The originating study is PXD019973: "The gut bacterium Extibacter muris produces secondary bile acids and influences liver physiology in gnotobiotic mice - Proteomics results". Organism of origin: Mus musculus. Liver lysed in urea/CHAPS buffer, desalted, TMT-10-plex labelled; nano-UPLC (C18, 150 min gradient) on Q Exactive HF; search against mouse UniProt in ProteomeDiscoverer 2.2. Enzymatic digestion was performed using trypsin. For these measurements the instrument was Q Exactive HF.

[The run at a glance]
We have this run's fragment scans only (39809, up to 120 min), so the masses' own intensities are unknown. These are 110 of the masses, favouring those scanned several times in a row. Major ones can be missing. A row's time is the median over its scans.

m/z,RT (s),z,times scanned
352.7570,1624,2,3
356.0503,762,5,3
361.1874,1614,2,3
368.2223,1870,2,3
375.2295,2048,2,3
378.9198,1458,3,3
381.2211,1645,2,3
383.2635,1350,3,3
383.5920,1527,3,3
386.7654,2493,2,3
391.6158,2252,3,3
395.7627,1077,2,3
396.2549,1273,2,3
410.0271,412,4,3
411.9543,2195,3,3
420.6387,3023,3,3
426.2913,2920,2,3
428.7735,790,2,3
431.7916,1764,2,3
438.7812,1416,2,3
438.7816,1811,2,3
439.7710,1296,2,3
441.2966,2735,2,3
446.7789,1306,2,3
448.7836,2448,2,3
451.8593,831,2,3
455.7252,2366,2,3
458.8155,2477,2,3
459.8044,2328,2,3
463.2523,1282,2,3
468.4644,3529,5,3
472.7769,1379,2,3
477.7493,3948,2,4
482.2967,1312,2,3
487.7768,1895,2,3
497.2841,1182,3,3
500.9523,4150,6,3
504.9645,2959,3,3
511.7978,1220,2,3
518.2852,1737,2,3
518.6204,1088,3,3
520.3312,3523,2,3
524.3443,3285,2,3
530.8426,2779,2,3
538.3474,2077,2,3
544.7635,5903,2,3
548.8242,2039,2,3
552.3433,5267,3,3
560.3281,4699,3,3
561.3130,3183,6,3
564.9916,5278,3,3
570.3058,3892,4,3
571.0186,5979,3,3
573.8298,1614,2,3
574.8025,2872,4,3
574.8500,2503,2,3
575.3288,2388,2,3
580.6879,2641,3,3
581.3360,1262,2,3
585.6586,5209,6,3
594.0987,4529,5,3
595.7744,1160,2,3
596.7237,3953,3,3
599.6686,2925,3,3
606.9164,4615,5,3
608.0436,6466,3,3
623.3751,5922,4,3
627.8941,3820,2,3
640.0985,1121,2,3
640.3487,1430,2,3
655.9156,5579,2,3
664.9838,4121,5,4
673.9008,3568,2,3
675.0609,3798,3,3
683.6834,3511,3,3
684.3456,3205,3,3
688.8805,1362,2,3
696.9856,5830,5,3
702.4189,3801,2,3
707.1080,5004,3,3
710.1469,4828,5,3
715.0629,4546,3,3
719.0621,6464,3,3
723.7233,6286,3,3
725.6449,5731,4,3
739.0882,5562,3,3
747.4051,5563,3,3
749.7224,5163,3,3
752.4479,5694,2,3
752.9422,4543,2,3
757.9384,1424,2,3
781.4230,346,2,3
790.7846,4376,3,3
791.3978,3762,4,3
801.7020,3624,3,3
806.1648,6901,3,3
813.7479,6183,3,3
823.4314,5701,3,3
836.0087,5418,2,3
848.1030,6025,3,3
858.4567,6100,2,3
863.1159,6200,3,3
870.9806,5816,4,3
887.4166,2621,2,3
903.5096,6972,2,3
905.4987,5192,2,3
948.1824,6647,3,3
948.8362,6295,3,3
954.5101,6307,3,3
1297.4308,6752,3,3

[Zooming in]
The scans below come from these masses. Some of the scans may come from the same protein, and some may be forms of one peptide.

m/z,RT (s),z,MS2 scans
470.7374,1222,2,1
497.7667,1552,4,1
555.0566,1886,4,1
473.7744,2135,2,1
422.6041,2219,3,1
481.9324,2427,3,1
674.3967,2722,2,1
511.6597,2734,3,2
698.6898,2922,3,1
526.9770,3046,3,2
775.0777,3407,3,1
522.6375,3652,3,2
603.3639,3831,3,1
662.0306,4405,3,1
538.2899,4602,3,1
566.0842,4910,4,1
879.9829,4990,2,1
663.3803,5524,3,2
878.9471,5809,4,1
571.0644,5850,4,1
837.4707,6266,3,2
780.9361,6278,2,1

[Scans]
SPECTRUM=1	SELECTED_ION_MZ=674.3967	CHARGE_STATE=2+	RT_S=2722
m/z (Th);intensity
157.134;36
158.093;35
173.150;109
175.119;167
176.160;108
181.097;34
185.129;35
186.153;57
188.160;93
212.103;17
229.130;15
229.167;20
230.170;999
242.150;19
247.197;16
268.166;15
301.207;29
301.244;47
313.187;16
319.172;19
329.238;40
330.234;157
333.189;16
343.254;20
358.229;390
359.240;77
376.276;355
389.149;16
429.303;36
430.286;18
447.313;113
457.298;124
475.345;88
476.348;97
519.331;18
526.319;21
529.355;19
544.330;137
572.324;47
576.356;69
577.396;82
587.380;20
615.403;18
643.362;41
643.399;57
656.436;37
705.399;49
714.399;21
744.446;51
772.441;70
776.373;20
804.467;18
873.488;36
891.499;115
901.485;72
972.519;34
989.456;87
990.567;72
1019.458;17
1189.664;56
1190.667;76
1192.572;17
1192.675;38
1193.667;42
Matched peaks: 376.276 (y1+ +K[TMT6plex]); 447.313 (y2+ +A); 576.356 (y3+ +E); 705.399 (y4+ +E); 804.467 (y5+ +V); 891.499 (y6+ +S); 990.567 (y7+ +V); 358.229 (b1+ +[TMT6plex]-Q); 457.298 (b2+ +V); 544.330 (b3+ +S); 643.399 (b4+ +V); 772.441 (b5+ +E); 901.485 (b6+ +E); 972.519 (b7+ +A); 430.286 (y2-NH3+); 873.488 (y6-H2O+); 526.319 (b3-H2O+); 330.234 (a1+); 429.303 (a2+); 615.403 (a4+); 744.446 (a5+); 230.170 (whole tag)
Possible identities:
* [TMT6plex]-QVSVEEAK[TMT6plex] (secure)
From: Ras-related protein Ral-A (Rala, P63321)
Looks chimeric with: [TMT6plex]-VNEAAC[Carbamidomethyl]DIAR (2+, m/z 674.34): 175.119 (y1+); 359.240 (y3+); 572.324 (b3+); 643.362 (b4+); 714.399 (b5+); 776.373 (y7+); 989.456 (b7+); 1019.458 (y9+)

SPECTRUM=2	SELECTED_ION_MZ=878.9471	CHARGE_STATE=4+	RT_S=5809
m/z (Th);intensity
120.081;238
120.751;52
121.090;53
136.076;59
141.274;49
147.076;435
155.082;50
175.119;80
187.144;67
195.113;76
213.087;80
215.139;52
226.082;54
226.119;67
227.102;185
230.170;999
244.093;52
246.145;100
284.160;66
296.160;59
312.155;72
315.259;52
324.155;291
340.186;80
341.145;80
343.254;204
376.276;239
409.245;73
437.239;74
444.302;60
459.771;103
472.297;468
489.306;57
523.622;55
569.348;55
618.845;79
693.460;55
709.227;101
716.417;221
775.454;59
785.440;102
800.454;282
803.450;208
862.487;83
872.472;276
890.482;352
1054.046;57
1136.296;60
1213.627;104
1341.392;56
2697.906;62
Matched peaks: 147.076 (y1+ +Q); 246.145 (y2+ +V); 343.254 (b1+ +[TMT6plex]-I); 472.297 (b2+ +E); 569.348 (b3+ +P); 716.417 (b4+ +F); 803.450 (b5+ +S); 890.482 (b6+ +S); 1213.627 (b9+ +PPE); 785.440 (b5-H2O+); 872.472 (b6-H2O+); 315.259 (a1+); 444.302 (a2+); 775.454 (a5+); 862.487 (a6+); 195.113 (internal-PP); 213.087 (internal-PD); 226.119 (internal-PQ); 227.102 (internal-EP); 244.093 (internal-QD); 312.155 (internal-PDV); 324.155 (internal-PPE); 340.186 (internal-PEL); 341.145 (internal-PQD); 437.239 (internal-PPEL); 489.306 (internal-MK[TMT6plex]); 800.454 (internal-PDVMK[TMT6plex]); 120.081 (immonium F); 230.170 (whole tag)
Possible identities:
* [TMT6plex]-IEPFSSPPELPDVMK[TMT6plex]PQDSGGSANEQAVQ (probable)
From: Elongin-B (Elob, P62869)

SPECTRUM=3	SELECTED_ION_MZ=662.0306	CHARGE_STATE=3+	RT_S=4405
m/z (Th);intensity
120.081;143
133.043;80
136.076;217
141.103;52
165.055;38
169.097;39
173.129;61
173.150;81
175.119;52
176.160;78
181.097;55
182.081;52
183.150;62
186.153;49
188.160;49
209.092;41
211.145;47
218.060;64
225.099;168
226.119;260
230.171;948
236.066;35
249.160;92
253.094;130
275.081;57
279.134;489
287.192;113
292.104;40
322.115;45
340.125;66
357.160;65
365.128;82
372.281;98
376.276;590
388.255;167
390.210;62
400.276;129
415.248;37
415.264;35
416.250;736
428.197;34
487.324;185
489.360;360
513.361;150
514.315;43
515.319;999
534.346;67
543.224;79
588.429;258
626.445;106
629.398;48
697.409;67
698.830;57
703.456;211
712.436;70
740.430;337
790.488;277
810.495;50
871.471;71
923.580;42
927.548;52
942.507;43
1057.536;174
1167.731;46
Matched peaks: 376.276 (y1+ +K[TMT6plex]); 489.360 (y2+ +L); 588.429 (y3+ +V); 703.456 (y4+ +D); 790.488 (y5+ +S); 927.548 (y6+ +H); 416.250 (b1+ +[TMT6plex]-W); 515.319 (b2+ +V); 740.430 (b4+ +PQ); 871.471 (b5+ +M); 942.507 (b6+ +A); 1057.536 (b7+ +D); 698.830 (b10++ +HSD); 388.255 (a1+); 487.324 (a2+); 712.436 (a4+); 225.099 (internal-HS); 226.119 (internal-PQ); 253.094 (internal-DH); 322.115 (internal-DHS-H2O); 340.125 (internal-DHS); 357.160 (internal-PQM); 428.197 (internal-PQMA); 543.224 (internal-PQMAD); 230.171 (whole tag)
Possible identities:
* [TMT6plex]-WVPQMADHSDVLK[TMT6plex] (secure)
From: Hydroxymethylglutaryl-CoA lyase, mitochondrial (Hmgcl, P38060)

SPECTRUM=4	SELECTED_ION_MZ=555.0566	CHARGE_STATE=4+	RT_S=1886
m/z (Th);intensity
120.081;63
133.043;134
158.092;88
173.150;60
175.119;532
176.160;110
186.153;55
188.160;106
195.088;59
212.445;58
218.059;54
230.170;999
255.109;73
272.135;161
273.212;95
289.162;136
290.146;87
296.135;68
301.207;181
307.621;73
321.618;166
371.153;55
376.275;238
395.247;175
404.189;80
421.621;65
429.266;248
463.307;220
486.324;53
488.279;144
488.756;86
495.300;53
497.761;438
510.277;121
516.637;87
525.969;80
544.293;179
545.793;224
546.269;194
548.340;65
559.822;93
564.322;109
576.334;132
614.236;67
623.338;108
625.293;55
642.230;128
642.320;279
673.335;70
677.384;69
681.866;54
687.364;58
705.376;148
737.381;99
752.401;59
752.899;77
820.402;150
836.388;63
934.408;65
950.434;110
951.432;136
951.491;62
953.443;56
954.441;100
Matched peaks: 175.119 (y1+ +R); 642.320 (y6+); 564.322 (y8++ +QK[TMT6plex]); 395.247 (b3++ +[TMT6plex]-SK[TMT6plex]D); 488.279 (b5++ +AD); 545.793 (b6++ +D); 525.969 (b8+++ +QK[TMT6plex]); 158.092 (y1-NH3+); 625.293 (y6-NH3+); 230.170 (whole tag)
Possible identities:
* [TMT6plex]-SK[TMT6plex]DADDQK[TMT6plex]PGPSER (probable)
From: Scaffold attachment factor B1 (Safb, D3YXK2)

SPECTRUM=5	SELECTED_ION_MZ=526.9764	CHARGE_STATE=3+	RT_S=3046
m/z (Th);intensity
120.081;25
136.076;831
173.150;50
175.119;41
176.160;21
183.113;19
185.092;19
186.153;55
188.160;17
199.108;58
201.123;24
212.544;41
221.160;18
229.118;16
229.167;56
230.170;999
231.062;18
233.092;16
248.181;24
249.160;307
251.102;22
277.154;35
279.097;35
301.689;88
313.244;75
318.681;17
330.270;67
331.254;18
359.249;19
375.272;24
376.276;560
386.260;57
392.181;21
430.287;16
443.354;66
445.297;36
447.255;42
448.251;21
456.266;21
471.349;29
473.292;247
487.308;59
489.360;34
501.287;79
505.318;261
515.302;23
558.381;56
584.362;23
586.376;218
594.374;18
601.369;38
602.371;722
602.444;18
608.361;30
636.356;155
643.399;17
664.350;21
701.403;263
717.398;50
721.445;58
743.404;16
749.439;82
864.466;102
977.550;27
Matched peaks: 376.276 (y1+ +K[TMT6plex]); 505.318 (y2+ +E); 602.371 (y3+ +P); 301.689 (y3++); 717.398 (y4+ +D); 594.374 (y6++ +K[TMT6plex]I); 277.154 (b2+ +LY); 392.181 (b3+ +D); 749.439 (b4+ +K[TMT6plex]); 977.550 (b6+ +ID); 359.249 (y1-NH3+); 487.308 (y2-H2O+); 584.362 (y3-H2O+); 249.160 (a2+); 721.445 (a4+); 201.123 (internal-ID-CO); 229.118 (internal-ID); 251.102 (internal-YD-CO); 279.097 (internal-YD); 443.354 (internal-K[TMT6plex]I-CO); 445.297 (internal-DK[TMT6plex]-CO); 471.349 (internal-K[TMT6plex]I); 473.292 (internal-DK[TMT6plex]); 586.376 (internal-DK[TMT6plex]I); 636.356 (internal-YDK[TMT6plex]); 701.403 (internal-DK[TMT6plex]ID); 136.076 (immonium Y); 230.170 (whole tag)
Possible identities:
* LYDK[TMT6plex]IDPEK[TMT6plex] (secure)
From: Acyl carrier protein, mitochondrial (Ndufab1, Q9CR21)

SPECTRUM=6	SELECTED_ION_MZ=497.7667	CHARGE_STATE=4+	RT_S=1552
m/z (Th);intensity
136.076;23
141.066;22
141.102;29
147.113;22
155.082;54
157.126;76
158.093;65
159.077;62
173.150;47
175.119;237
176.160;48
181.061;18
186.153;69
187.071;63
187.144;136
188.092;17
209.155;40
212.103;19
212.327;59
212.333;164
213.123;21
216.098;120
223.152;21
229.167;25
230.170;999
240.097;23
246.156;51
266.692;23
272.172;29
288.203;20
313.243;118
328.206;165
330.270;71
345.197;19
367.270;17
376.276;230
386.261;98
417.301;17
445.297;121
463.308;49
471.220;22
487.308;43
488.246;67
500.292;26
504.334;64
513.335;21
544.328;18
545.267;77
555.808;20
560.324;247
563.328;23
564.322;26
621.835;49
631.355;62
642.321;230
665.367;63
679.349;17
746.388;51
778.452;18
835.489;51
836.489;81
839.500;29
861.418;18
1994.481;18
Compared with scan 4, the neutral mass is about 229.16 Da lighter. The peaks in common include that scan's y1+, y6+ and y8++.
Matched peaks: 175.119 (y1+ +R); 488.246 (y4+ +PSE); 545.267 (y5+ +G); 642.321 (y6+ +P); 500.292 (y7++ +K[TMT6plex]); 564.322 (y8++ +Q); 621.835 (y9++ +D); 679.349 (y10++ +D); 445.297 (b2+ +SK[TMT6plex]); 223.152 (b2++); 560.324 (b3+ +D); 746.388 (b5+ +AD); 861.418 (b6+ +D); 158.093 (y1-NH3+); 471.220 (y4-NH3+); 555.808 (y8-NH3++); 417.301 (a2+); 544.328 (internal-K[TMT6plex]DA); 230.170 (whole tag)
Possible identities:
* SK[TMT6plex]DADDQK[TMT6plex]PGPSER (secure)
From: Scaffold attachment factor B1 (Safb, D3YXK2)

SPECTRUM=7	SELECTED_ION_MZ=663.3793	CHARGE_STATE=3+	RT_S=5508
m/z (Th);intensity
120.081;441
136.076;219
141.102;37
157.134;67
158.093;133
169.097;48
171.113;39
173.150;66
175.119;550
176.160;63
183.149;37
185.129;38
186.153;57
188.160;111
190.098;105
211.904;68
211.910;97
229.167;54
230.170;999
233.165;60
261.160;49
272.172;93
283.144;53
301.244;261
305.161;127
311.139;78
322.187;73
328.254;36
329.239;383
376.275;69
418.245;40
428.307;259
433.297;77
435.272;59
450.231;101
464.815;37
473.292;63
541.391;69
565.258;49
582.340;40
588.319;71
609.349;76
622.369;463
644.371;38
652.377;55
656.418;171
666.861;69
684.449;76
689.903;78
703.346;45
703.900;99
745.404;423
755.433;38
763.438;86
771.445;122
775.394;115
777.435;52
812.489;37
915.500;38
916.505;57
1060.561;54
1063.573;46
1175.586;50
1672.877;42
Matched peaks: 175.119 (y1+ +R); 322.187 (y2+ +F); 435.272 (y3+ +L); 582.340 (y4+ +F); 745.404 (y5+ +Y); 609.349 (y7++ +K[TMT6plex]D); 666.861 (y8++ +D); 329.239 (b1+ +[TMT6plex]-V); 428.307 (b2+ +V); 541.391 (b3+ +L); 656.418 (b4+ +D); 771.445 (b5+ +D); 622.369 (b7++ +K[TMT6plex]D); 703.900 (b8++ +Y); 777.435 (b9++ +F); 158.093 (y1-NH3+); 305.161 (y2-NH3+); 418.245 (y3-NH3+); 301.244 (a1+); 233.165 (internal-FL-CO); 261.160 (internal-FL); 283.144 (internal-YF-CO); 311.139 (internal-YF); 473.292 (internal-DK[TMT6plex]); 588.319 (internal-DDK[TMT6plex]); 703.346 (internal-DDK[TMT6plex]D); 120.081 (immonium F); 136.076 (immonium Y); 230.170 (whole tag)
Possible identities:
* [TMT6plex]-VVLDDK[TMT6plex]DYFLFR (secure)
From: 10 kDa heat shock protein, mitochondrial (Hspe1, Q64433)

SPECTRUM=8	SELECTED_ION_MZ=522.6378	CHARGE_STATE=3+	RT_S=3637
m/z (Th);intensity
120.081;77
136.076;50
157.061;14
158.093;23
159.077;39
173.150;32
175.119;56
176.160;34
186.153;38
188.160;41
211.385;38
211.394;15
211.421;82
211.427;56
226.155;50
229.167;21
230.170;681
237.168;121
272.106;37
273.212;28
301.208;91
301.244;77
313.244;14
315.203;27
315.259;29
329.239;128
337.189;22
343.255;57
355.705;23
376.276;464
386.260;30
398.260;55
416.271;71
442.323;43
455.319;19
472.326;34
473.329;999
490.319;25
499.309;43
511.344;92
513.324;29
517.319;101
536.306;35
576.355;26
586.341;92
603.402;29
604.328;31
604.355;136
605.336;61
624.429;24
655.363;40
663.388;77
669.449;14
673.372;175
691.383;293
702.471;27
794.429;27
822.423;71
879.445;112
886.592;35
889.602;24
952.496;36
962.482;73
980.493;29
Matched peaks: 376.276 (y1+ +K[TMT6plex]); 473.329 (y2+ +P); 237.168 (y2++); 329.239 (b1+ +[TMT6plex]-V); 416.271 (b2+ +S); 517.319 (b3+ +T); 604.355 (b4+ +S); 691.383 (b5+ +S); 822.423 (b6+ +M); 879.445 (b7+ +G); 980.493 (b8+ +T); 455.319 (y2-H2O+); 669.449 (y4-H2O+); 398.260 (b2-H2O+); 499.309 (b3-H2O+); 586.341 (b4-H2O+); 673.372 (b5-H2O+); 962.482 (b8-H2O+); 301.244 (a1+); 576.355 (a4+); 663.388 (a5+); 794.429 (a6+); 952.496 (a8+); 159.077 (internal-GT); 230.170 (whole tag)
Possible identities:
* [TMT6plex]-VSTSSMGTLPK[TMT6plex] (secure)
From: Hydroxymethylglutaryl-CoA lyase, mitochondrial (Hmgcl, P38060)

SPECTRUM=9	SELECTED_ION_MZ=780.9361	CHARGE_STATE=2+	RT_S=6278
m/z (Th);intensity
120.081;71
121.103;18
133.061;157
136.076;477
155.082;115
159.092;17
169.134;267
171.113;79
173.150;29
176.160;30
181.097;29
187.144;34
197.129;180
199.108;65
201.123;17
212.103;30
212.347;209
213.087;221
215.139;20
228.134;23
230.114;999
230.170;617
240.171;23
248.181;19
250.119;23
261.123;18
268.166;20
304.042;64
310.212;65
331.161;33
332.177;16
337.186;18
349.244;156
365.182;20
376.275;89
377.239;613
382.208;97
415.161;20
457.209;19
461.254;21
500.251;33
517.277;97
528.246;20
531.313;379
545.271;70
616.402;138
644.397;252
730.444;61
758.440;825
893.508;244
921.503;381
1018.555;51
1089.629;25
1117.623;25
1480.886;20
Matched peaks: 133.061 (y1+ +N); 230.114 (y2+ +P); 331.161 (y3+ +T); 377.239 (b1+ +[TMT6plex]-F); 531.313 (b3+ +PG); 644.397 (b4+ +I); 758.440 (b5+ +N); 921.503 (b6+ +Y); 1018.555 (b7+ +P); 1117.623 (b8+ +V); 212.103 (y2-H2O+); 213.087 (y2-NH3+); 349.244 (a1+); 616.402 (a4+); 730.444 (a5+); 893.508 (a6+); 1089.629 (a8+); 155.082 (internal-PG); 169.134 (internal-PV-CO); 171.113 (internal-GI); 181.097 (internal-TP-H2O); 187.144 (internal-LT-CO); 197.129 (internal-PV); 199.108 (internal-TP); 215.139 (internal-LT); 228.134 (internal-IN); 261.123 (internal-YP); 268.166 (internal-PGI); 310.212 (internal-PVL); 382.208 (internal-PGIN); 545.271 (internal-PGINY); 120.081 (immonium F); 136.076 (immonium Y); 230.170 (whole tag)
Possible identities:
* [TMT6plex]-FPGINYPVLTPN (secure)
From: Hydroxymethylglutaryl-CoA lyase, mitochondrial (Hmgcl, P38060)

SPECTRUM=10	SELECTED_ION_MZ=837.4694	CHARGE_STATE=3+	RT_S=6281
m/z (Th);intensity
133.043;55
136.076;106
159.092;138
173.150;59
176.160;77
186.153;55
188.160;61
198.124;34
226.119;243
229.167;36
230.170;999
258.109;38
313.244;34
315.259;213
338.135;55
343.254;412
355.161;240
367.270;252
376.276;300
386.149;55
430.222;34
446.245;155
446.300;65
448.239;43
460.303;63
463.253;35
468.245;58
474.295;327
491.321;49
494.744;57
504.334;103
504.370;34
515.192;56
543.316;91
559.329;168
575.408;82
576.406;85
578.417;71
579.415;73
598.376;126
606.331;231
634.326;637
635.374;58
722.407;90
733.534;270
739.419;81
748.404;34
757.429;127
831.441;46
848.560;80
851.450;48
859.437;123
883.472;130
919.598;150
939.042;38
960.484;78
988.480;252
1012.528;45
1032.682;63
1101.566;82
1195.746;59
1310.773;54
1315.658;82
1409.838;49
Matched peaks: 376.276 (y1+ +K[TMT6plex]); 733.534 (y2+ +K[TMT6plex]); 367.270 (y2++); 848.560 (y3+ +D); 919.598 (y4+ +A); 460.303 (y4++); 1032.682 (y5+ +I); 1195.746 (y6+ +Y); 598.376 (y6++); 1310.773 (y7+ +D); 1409.838 (y8+ +V); 939.042 (y12++); 343.254 (b1+ +[TMT6plex]-L); 474.295 (b2+ +M); 634.326 (b3+ +C[Carbamidomethyl]); 859.437 (b5+ +PQ); 988.480 (b6+ +E); 1101.566 (b7+ +I); 1315.658 (b9+ +VD); 315.259 (a1+); 446.300 (a2+); 606.331 (a3+); 831.441 (a5+); 960.484 (a6+); 198.124 (internal-PQ-CO); 226.119 (internal-PQ); 258.109 (internal-QE); 355.161 (internal-PQE); 386.149 (internal-C[Carbamidomethyl]PQ); 468.245 (internal-PQEI); 515.192 (internal-C[Carbamidomethyl]PQE); 133.043 (immonium C(cam)); 136.076 (immonium Y); 230.170 (whole tag)
Possible identities:
* [TMT6plex]-LMC[Carbamidomethyl]PQEIVDYIADK[TMT6plex]K[TMT6plex] (secure)
From: Acyl carrier protein, mitochondrial (Ndufab1, Q9CR21)

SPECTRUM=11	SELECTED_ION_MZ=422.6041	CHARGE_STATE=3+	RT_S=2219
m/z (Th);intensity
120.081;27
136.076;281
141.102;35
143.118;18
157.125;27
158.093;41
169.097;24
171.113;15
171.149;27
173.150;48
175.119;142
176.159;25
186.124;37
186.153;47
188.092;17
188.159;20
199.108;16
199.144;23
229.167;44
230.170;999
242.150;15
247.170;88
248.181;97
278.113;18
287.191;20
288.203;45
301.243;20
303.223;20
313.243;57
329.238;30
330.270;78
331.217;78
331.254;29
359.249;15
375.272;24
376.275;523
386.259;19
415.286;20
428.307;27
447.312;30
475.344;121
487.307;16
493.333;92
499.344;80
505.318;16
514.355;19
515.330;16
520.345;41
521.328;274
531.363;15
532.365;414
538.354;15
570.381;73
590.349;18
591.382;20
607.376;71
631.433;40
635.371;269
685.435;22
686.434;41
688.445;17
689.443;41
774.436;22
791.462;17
Matched peaks: 376.275 (y1+ +K[TMT6plex]); 475.344 (y2+ +V); 532.365 (y3+ +G); 631.433 (y4+ +V); 521.328 (b2+ +K[TMT6plex]Y); 635.371 (b3+ +N); 791.462 (b5+ +VG); 359.249 (y1-NH3+); 514.355 (y3-H2O+); 774.436 (b5-NH3+); 330.270 (a1+); 493.333 (a2+); 607.376 (a3+); 278.113 (internal-YN); 136.076 (immonium Y); 230.170 (whole tag)
Possible identities:
* K[TMT6plex]YNVGVK[TMT6plex] (favoured)
* [TMT6plex]-KYNVGVK[TMT6plex] (outside chance)
Same sequence; the site is what is uncertain.
From: Isocitrate dehydrogenase [NADP] cytoplasmic (Idh1, O88844), if the peptide is right

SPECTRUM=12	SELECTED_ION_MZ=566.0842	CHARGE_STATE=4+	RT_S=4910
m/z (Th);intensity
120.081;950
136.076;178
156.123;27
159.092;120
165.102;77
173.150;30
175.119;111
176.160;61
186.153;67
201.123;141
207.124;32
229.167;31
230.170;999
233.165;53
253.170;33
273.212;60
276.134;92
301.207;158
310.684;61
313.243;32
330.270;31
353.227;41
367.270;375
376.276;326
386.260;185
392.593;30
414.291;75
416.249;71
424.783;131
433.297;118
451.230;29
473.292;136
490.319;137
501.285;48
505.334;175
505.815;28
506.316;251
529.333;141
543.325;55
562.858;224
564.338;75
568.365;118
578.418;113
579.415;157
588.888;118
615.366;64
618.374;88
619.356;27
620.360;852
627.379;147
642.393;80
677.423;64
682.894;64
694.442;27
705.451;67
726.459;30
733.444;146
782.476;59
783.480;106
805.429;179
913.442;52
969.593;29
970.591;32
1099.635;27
Matched peaks: 376.276 (y1+ +K[TMT6plex]); 367.270 (y2++ +K[TMT6plex]); 424.783 (y3++ +D); 506.316 (y4++ +Y); 562.858 (y5++ +I); 627.379 (y6++ +E); 505.334 (b2+ +FK[TMT6plex]); 253.170 (b2++); 620.360 (b3+ +D); 310.684 (b3++); 733.444 (b4+ +I); 618.374 (y6-H2O++); 682.894 (y7-NH3++); 705.451 (a4+); 276.134 (internal-FQ); 473.292 (internal-K[TMT6plex]D); 120.081 (immonium F); 136.076 (immonium Y); 230.170 (whole tag)
Possible identities:
* FK[TMT6plex]DIFQEIYDK[TMT6plex]K[TMT6plex] (secure)
From: Isocitrate dehydrogenase [NADP] cytoplasmic (Idh1, O88844)

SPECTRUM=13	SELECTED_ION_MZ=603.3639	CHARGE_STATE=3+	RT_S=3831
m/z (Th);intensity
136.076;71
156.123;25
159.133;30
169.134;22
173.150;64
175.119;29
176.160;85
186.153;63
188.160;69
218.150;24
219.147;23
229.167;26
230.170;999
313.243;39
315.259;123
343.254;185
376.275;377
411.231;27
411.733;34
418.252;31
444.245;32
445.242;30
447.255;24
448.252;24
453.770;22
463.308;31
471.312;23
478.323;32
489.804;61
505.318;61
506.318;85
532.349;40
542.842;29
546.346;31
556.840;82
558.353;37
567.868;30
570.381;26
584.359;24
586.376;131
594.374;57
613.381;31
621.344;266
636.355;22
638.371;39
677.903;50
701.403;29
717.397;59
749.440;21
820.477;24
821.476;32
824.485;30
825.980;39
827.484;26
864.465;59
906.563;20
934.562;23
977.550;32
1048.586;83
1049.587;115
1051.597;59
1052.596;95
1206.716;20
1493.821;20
Compared with scan 5, the neutral mass is about 229.16 Da heavier. Recurring here: that scan's y1+, y2+, y4+ and y6++. Shifted by that mass: scan 5's b2+ to 506.318, b3+ to 621.344, b6+ to 1206.716.
Matched peaks: 376.275 (y1+ +K[TMT6plex]); 505.318 (y2+ +E); 717.397 (y4+ +DP); 594.374 (y6++ +K[TMT6plex]I); 343.254 (b1+ +[TMT6plex]-L); 506.318 (b2+ +Y); 621.344 (b3+ +D); 489.804 (b4++ +K[TMT6plex]); 546.346 (b5++ +I); 1206.716 (b6+ +D); 584.359 (y3-H2O+); 315.259 (a1+); 478.323 (a2+); 586.376 (internal-DK[TMT6plex]I); 636.355 (internal-YDK[TMT6plex]); 701.403 (internal-DK[TMT6plex]ID); 749.440 (internal-YDK[TMT6plex]I); 136.076 (immonium Y); 230.170 (whole tag)
Possible identities:
* [TMT6plex]-LYDK[TMT6plex]IDPEK[TMT6plex] (secure)
From: Acyl carrier protein, mitochondrial (Ndufab1, Q9CR21)

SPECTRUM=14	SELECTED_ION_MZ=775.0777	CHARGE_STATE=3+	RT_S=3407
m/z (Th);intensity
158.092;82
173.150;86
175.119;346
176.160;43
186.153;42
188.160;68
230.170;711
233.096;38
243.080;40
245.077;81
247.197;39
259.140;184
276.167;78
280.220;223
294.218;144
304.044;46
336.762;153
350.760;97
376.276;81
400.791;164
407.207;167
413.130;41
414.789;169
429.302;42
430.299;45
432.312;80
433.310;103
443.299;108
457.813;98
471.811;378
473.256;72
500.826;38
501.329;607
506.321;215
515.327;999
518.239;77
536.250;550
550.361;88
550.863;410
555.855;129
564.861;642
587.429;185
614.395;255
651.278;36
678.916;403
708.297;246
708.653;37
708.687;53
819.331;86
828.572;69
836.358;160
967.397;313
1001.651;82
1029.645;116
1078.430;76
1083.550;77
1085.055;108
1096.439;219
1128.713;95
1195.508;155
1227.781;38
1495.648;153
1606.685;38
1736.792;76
Matched peaks: 175.119 (y1+ +R); 276.167 (y2+ +T); 407.207 (y3+ +M); 536.250 (y4+ +E); 651.278 (y5+ +D); 708.297 (y6+ +G); 836.358 (y7+ +Q); 967.397 (y8+ +M); 1096.439 (y9+ +E); 1195.508 (y10+ +V); 1495.648 (y14+); 1736.792 (y16+ +IQ); 587.429 (b1+ +[TMT6plex]-K[TMT6plex]); 294.218 (b1++); 350.760 (b2++ +I); 828.572 (b3+ +Q); 414.789 (b3++); 443.299 (b4++ +G); 471.811 (b5++ +G); 1029.645 (b6+ +S); 515.327 (b6++); 1128.713 (b7+ +V); 564.861 (b7++); 1227.781 (b8+ +V); 614.395 (b8++); 678.916 (b9++ +E); 158.092 (y1-NH3+); 259.140 (y2-NH3+); 518.239 (y4-H2O+); 819.331 (y7-NH3+); 1078.430 (y9-H2O+); 1606.685 (y15-NH3+); 506.321 (b6-H2O++); 555.855 (b7-H2O++); 1001.651 (a6+); 233.096 (internal-MT); 245.077 (internal-DE); 230.170 (whole tag)
Possible identities:
* [TMT6plex]-K[TMT6plex]IQGGSVVEMQGDEMTR (secure)
From: Isocitrate dehydrogenase [NADP] cytoplasmic (Idh1, O88844)

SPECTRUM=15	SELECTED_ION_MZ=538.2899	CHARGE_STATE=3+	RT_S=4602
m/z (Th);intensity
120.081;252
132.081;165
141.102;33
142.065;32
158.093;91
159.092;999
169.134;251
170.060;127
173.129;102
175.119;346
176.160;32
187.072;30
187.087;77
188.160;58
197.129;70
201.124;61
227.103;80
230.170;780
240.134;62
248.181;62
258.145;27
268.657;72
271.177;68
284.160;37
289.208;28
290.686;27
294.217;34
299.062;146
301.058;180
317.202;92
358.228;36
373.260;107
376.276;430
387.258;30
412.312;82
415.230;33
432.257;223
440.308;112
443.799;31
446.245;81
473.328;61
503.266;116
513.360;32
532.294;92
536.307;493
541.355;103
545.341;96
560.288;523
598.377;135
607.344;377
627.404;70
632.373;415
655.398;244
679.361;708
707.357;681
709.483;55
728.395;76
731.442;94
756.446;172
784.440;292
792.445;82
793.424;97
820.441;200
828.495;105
Matched peaks: 376.276 (y1+ +K[TMT6plex]); 536.307 (y2+ +C[Carbamidomethyl]); 268.657 (y2++); 607.344 (y3+ +A); 793.424 (y4+ +W); 317.202 (b1+ +[TMT6plex]-S); 446.245 (b2+ +E); 503.266 (b3+ +G); 560.288 (b4+ +G); 707.357 (b5+ +F); 820.441 (b6+ +I); 289.208 (a1+); 532.294 (a4+); 679.361 (a5+); 792.445 (a6+); 187.072 (internal-EG); 120.081 (immonium F); 159.092 (immonium W); 230.170 (whole tag)
Possible identities:
* [TMT6plex]-SEGGFIWAC[Carbamidomethyl]K[TMT6plex] (secure)
From: Isocitrate dehydrogenase [NADP] cytoplasmic (Idh1, O88844)

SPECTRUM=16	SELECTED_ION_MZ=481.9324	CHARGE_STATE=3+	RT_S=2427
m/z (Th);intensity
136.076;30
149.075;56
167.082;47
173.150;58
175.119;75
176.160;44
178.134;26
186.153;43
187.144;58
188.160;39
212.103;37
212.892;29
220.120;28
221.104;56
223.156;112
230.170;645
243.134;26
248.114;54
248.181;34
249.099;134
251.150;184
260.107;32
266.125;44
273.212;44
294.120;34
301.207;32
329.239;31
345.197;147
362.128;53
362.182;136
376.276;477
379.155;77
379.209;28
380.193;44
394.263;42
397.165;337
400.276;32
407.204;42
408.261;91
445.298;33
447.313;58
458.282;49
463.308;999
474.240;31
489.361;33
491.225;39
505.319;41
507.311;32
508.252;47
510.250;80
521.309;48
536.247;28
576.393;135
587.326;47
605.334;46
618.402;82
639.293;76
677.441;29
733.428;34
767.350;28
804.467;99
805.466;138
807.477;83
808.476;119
Matched peaks: 376.276 (y1+ +K[TMT6plex]); 463.308 (y2+ +S); 576.393 (y3+ +L); 677.441 (y4+ +T); 260.107 (b2+ +MQ); 397.165 (b3+ +H); 510.250 (b4+ +L); 639.293 (b5+ +E); 767.350 (b6+ +Q); 445.298 (y2-H2O+); 223.156 (y2-H2O++); 379.155 (b3-H2O+); 243.134 (internal-LE); 251.150 (internal-HL); 266.125 (internal-QH); 362.182 (internal-HLE-H2O); 379.209 (internal-QHL); 380.193 (internal-HLE); 508.252 (internal-QHLE); 230.170 (whole tag)
Possible identities:
* MQHLEQTLSK[TMT6plex] (secure)
From: Alpha-1-antitrypsin 1-1 (Serpina1a, P07758) (or a close relative)

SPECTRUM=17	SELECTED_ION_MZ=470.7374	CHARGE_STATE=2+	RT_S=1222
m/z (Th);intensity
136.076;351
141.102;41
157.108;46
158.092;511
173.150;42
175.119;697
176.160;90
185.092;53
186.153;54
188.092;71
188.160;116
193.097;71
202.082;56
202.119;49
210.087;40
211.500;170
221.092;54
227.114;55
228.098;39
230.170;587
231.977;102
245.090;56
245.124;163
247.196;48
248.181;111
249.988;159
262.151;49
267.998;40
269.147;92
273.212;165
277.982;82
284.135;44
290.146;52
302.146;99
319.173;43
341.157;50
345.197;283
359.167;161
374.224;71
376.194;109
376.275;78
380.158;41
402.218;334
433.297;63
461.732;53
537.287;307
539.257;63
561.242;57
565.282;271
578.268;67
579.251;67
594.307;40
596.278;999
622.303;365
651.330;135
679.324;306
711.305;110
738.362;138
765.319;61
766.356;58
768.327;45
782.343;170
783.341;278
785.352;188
Matched peaks: 175.119 (y1+ +R); 262.151 (y2+ +S); 319.173 (y3+ +G); 376.194 (y4+ +G); 539.257 (y5+ +Y); 596.278 (y6+ +G); 345.197 (b1+ +[TMT6plex]-D); 402.218 (b2+ +G); 565.282 (b3+ +Y); 622.303 (b4+ +G); 679.324 (b5+ +G); 766.356 (b6+ +S); 157.108 (y1-H2O+); 158.092 (y1-NH3+); 245.124 (y2-NH3+); 302.146 (y3-NH3+); 359.167 (y4-NH3+); 578.268 (y6-H2O+); 579.251 (y6-NH3+); 374.224 (a2+); 537.287 (a3+); 594.307 (a4+); 651.330 (a5+); 738.362 (a6+); 461.732 (parent-H2O++); 193.097 (internal-GY-CO); 202.082 (internal-GGS); 221.092 (internal-GY); 136.076 (immonium Y); 230.170 (whole tag)
Possible identities:
* [TMT6plex]-DGYGGSR (secure)
From: RNA binding motif protein, X-linked-like-1 (Rbmxl1, Q91VM5) (or a close relative)

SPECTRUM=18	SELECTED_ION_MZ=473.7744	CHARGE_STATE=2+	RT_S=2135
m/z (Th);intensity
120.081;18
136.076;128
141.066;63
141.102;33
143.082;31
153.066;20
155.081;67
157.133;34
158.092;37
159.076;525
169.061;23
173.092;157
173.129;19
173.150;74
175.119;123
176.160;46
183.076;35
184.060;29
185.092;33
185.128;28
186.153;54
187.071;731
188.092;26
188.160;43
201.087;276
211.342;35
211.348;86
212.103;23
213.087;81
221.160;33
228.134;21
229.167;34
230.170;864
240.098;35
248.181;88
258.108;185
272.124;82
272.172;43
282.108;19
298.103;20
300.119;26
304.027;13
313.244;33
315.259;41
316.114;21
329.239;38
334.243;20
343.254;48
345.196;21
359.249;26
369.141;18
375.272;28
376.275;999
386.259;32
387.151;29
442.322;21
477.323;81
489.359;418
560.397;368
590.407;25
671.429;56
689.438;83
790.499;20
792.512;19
Matched peaks: 376.275 (y1+ +K[TMT6plex]); 489.359 (y2+ +I); 560.397 (y3+ +A); 689.438 (y4+ +E); 187.071 (b2+ +DA); 258.108 (b3+ +A); 387.151 (b4+ +E); 359.249 (y1-NH3+); 671.429 (y4-H2O+); 169.061 (b2-H2O+); 240.098 (b3-H2O+); 369.141 (b4-H2O+); 159.076 (a2+); 143.082 (internal-AA); 157.133 (internal-AI-CO); 173.092 (internal-AE-CO); 183.076 (internal-AE-H2O); 185.128 (internal-AI); 201.087 (internal-AE); 272.124 (internal-AAE); 230.170 (whole tag)
Possible identities:
* DAAEAIK[TMT6plex] (secure)
From: Isocitrate dehydrogenase [NADP] cytoplasmic (Idh1, O88844)

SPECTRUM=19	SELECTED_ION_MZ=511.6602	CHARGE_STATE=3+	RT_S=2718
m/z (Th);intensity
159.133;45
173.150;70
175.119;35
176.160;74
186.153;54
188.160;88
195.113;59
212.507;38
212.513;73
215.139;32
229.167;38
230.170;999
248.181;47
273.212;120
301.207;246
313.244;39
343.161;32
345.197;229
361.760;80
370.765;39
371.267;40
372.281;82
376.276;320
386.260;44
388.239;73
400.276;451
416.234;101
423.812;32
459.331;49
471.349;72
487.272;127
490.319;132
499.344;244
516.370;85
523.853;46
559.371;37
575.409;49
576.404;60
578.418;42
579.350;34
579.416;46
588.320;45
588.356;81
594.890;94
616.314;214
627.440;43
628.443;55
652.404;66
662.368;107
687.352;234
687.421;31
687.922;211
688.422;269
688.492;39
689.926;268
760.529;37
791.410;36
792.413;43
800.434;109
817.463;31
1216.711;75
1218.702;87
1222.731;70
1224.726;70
Matched peaks: 376.276 (y1+ +K[TMT6plex]); 423.812 (y3++ +IK[TMT6plex]); 459.331 (y4++ +A); 523.853 (y5++ +E); 559.371 (y6++ +A); 594.890 (y7++ +A); 345.197 (b1+ +[TMT6plex]-D); 416.234 (b2+ +A); 487.272 (b3+ +A); 616.314 (b4+ +E); 687.352 (b5+ +A); 800.434 (b6+ +I); 579.350 (b7++ +K[TMT6plex]); 388.239 (a2+); 588.320 (a4+); 343.161 (internal-AAEA); 230.170 (whole tag)
Possible identities:
* [TMT6plex]-DAAEAIK[TMT6plex]K[TMT6plex] (secure)
From: Isocitrate dehydrogenase [NADP] cytoplasmic (Idh1, O88844)

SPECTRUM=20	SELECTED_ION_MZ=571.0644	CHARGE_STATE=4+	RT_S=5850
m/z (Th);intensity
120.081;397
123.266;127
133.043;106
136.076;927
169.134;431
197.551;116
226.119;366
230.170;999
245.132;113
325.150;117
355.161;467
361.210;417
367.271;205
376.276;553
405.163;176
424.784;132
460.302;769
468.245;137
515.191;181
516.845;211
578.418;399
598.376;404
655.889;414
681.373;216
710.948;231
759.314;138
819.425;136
Compared with scan 10, this peptide measures about 229.16 Da lighter. The peaks in common include scan 10's y1+, y2++, y4++ and y6++. Shifted by that mass: that scan's b2+ to 245.132, b3+ to 405.163, b6+ to 759.314.
Matched peaks: 376.276 (y1+ +K[TMT6plex]); 367.271 (y2++ +K[TMT6plex]); 424.784 (y3++ +D); 460.302 (y4++ +A); 516.845 (y5++ +I); 598.376 (y6++ +Y); 655.889 (y7++ +D); 245.132 (b2+ +LM); 405.163 (b3+ +C[Carbamidomethyl]); 759.314 (b6+ +PQE); 226.119 (internal-PQ); 355.161 (internal-PQE); 468.245 (internal-PQEI); 515.191 (internal-C[Carbamidomethyl]PQE); 133.043 (immonium C(cam)); 136.076 (immonium Y); 230.170 (whole tag)
Possible identities:
* LMC[Carbamidomethyl]PQEIVDYIADK[TMT6plex]K[TMT6plex] (secure)
From: Acyl carrier protein, mitochondrial (Ndufab1, Q9CR21)

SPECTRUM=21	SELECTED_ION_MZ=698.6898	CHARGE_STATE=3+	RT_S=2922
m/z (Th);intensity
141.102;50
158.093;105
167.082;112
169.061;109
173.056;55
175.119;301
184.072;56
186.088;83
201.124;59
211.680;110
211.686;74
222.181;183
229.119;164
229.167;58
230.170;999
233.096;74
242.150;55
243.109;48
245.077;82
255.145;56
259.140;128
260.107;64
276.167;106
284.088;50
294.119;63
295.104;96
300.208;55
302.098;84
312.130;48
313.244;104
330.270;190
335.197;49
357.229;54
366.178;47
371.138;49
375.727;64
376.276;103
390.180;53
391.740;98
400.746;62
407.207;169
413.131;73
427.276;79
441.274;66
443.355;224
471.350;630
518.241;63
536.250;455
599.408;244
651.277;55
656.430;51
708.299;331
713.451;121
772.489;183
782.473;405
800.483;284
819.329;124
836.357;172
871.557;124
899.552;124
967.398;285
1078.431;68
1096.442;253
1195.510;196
Compared with scan 14, the neutral mass is about 229.16 Da lighter. Recurring here: scan 14's y3+, y4+, y5+, y6+, y7+, y8+, y9+ and y10+. Shifted by that mass, divided by the ion's charge: that scan's b3+ to 599.408, b3++ to 300.208, b5++ to 357.229, b6+ to 800.483, b6++ to 400.746.
Matched peaks: 175.119 (y1+ +R); 276.167 (y2+ +T); 407.207 (y3+ +M); 536.250 (y4+ +E); 651.277 (y5+ +D); 708.299 (y6+ +G); 836.357 (y7+ +Q); 967.398 (y8+ +M); 1096.442 (y9+ +E); 1195.510 (y10+ +V); 471.350 (b2+ +K[TMT6plex]I); 599.408 (b3+ +Q); 300.208 (b3++); 656.430 (b4+ +G); 713.451 (b5+ +G); 357.229 (b5++); 800.483 (b6+ +S); 400.746 (b6++); 899.552 (b7+ +V); 158.093 (y1-NH3+); 259.140 (y2-NH3+); 390.180 (y3-NH3+); 518.241 (y4-H2O+); 819.329 (y7-NH3+); 1078.431 (y9-H2O+); 782.473 (b6-H2O+); 391.740 (b6-H2O++); 441.274 (b7-H2O++); 330.270 (a1+); 443.355 (a2+); 772.489 (a6+); 871.557 (a7+); 173.056 (internal-GD); 186.088 (internal-QG); 201.124 (internal-VE-CO); 229.119 (internal-VE); 233.096 (internal-MT); 242.150 (internal-IQ); 243.109 (internal-QGG); 245.077 (internal-DE); 260.107 (internal-MQ); 284.088 (internal-GDE-H2O); 302.098 (internal-GDE); 230.170 (whole tag)
Possible identities:
* K[TMT6plex]IQGGSVVEMQGDEMTR (probable)
From: Isocitrate dehydrogenase [NADP] cytoplasmic (Idh1, O88844)

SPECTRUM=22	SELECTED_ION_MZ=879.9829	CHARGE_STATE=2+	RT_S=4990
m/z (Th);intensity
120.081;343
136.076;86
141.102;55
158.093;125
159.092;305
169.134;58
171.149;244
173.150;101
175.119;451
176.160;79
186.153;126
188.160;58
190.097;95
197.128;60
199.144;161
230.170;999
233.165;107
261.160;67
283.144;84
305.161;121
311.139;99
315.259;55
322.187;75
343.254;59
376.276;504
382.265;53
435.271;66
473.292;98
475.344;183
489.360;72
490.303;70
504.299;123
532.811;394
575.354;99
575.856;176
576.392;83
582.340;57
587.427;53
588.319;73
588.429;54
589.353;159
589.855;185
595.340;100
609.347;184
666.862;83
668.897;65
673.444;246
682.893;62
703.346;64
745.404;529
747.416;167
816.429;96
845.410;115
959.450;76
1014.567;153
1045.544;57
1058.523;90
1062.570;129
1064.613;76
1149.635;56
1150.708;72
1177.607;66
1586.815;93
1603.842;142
Relative to scan 7, this peptide measures about 229.16 Da lighter. Recurring here: that scan's y1+, y2+, y3+, y4+, y5+, y7++ and y8++. Moved by the same mass: scan 7's b2+ to 199.144.
Matched peaks: 175.119 (y1+ +R); 322.187 (y2+ +F); 435.271 (y3+ +L); 582.340 (y4+ +F); 745.404 (y5+ +Y); 609.347 (y7++ +K[TMT6plex]D); 666.862 (y8++ +D); 199.144 (b2+ +VV); 1014.567 (b7+); 158.093 (y1-NH3+); 305.161 (y2-NH3+); 171.149 (a2+); 588.319 (internal-DDK[TMT6plex]); 703.346 (internal-DDK[TMT6plex]D); 120.081 (immonium F); 136.076 (immonium Y); 230.170 (whole tag)
Possible identities:
* VVLDDK[TMT6plex]DYFLFR (secure)
From: 10 kDa heat shock protein, mitochondrial (Hspe1, Q64433)

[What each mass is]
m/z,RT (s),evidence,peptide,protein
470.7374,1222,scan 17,[TMT6plex]-DGYGGSR,Rbmxl1 (or a close relative)
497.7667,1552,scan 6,SK[TMT6plex]DADDQK[TMT6plex]PGPSER,Safb
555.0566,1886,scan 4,[TMT6plex]-SK[TMT6plex]DADDQK[TMT6plex]PGPSER,Safb
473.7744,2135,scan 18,DAAEAIK[TMT6plex],Idh1
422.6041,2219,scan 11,K[TMT6plex]YNVGVK[TMT6plex] (uncertain),"Idh1, if the peptide is right"
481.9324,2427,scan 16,MQHLEQTLSK[TMT6plex],Serpina1a (or a close relative)
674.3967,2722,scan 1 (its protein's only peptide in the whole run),[TMT6plex]-QVSVEEAK[TMT6plex],Rala (rests on one peptide)
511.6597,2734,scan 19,[TMT6plex]-DAAEAIK[TMT6plex]K[TMT6plex],Idh1
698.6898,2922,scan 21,K[TMT6plex]IQGGSVVEMQGDEMTR,Idh1
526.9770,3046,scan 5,LYDK[TMT6plex]IDPEK[TMT6plex],Ndufab1
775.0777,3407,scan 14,[TMT6plex]-K[TMT6plex]IQGGSVVEMQGDEMTR,Idh1
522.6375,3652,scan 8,[TMT6plex]-VSTSSMGTLPK[TMT6plex],Hmgcl
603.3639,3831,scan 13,[TMT6plex]-LYDK[TMT6plex]IDPEK[TMT6plex],Ndufab1
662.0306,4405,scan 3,[TMT6plex]-WVPQMADHSDVLK[TMT6plex],Hmgcl
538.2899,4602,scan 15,[TMT6plex]-SEGGFIWAC[Carbamidomethyl]K[TMT6plex],Idh1
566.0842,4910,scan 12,FK[TMT6plex]DIFQEIYDK[TMT6plex]K[TMT6plex],Idh1
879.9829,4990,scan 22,VVLDDK[TMT6plex]DYFLFR,Hspe1
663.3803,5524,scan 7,[TMT6plex]-VVLDDK[TMT6plex]DYFLFR,Hspe1
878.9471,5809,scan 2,[TMT6plex]-IEPFSSPPELPDVMK[TMT6plex]PQDSGGSANEQAVQ,Elob
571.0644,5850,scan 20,LMC[Carbamidomethyl]PQEIVDYIADK[TMT6plex]K[TMT6plex],Ndufab1
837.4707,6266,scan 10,[TMT6plex]-LMC[Carbamidomethyl]PQEIVDYIADK[TMT6plex]K[TMT6plex],Ndufab1
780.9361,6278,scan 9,[TMT6plex]-FPGINYPVLTPN,Hmgcl

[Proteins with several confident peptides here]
- Scans 3, 8 and 9: 3 peptides of Hydroxymethylglutaryl-CoA lyase, mitochondrial (Hmgcl, P38060). These scans cover residues 21-31, 81-93 and 98-109 of its 325 residues.
- Scans 5, 10, 13 and 20: 2 peptides of Acyl carrier protein, mitochondrial (Ndufab1, Q9CR21). These scans cover residues 89-97 and 138-152 of its 156 residues.
- Scans 12, 14, 15, 18, 19 and 21: 5 peptides of Isocitrate dehydrogenase [NADP] cytoplasmic (Idh1, O88844). These scans cover residues 4-20, 59-66, 223-234 and 261-270 of its 414 residues. Scan 11 may belong here too.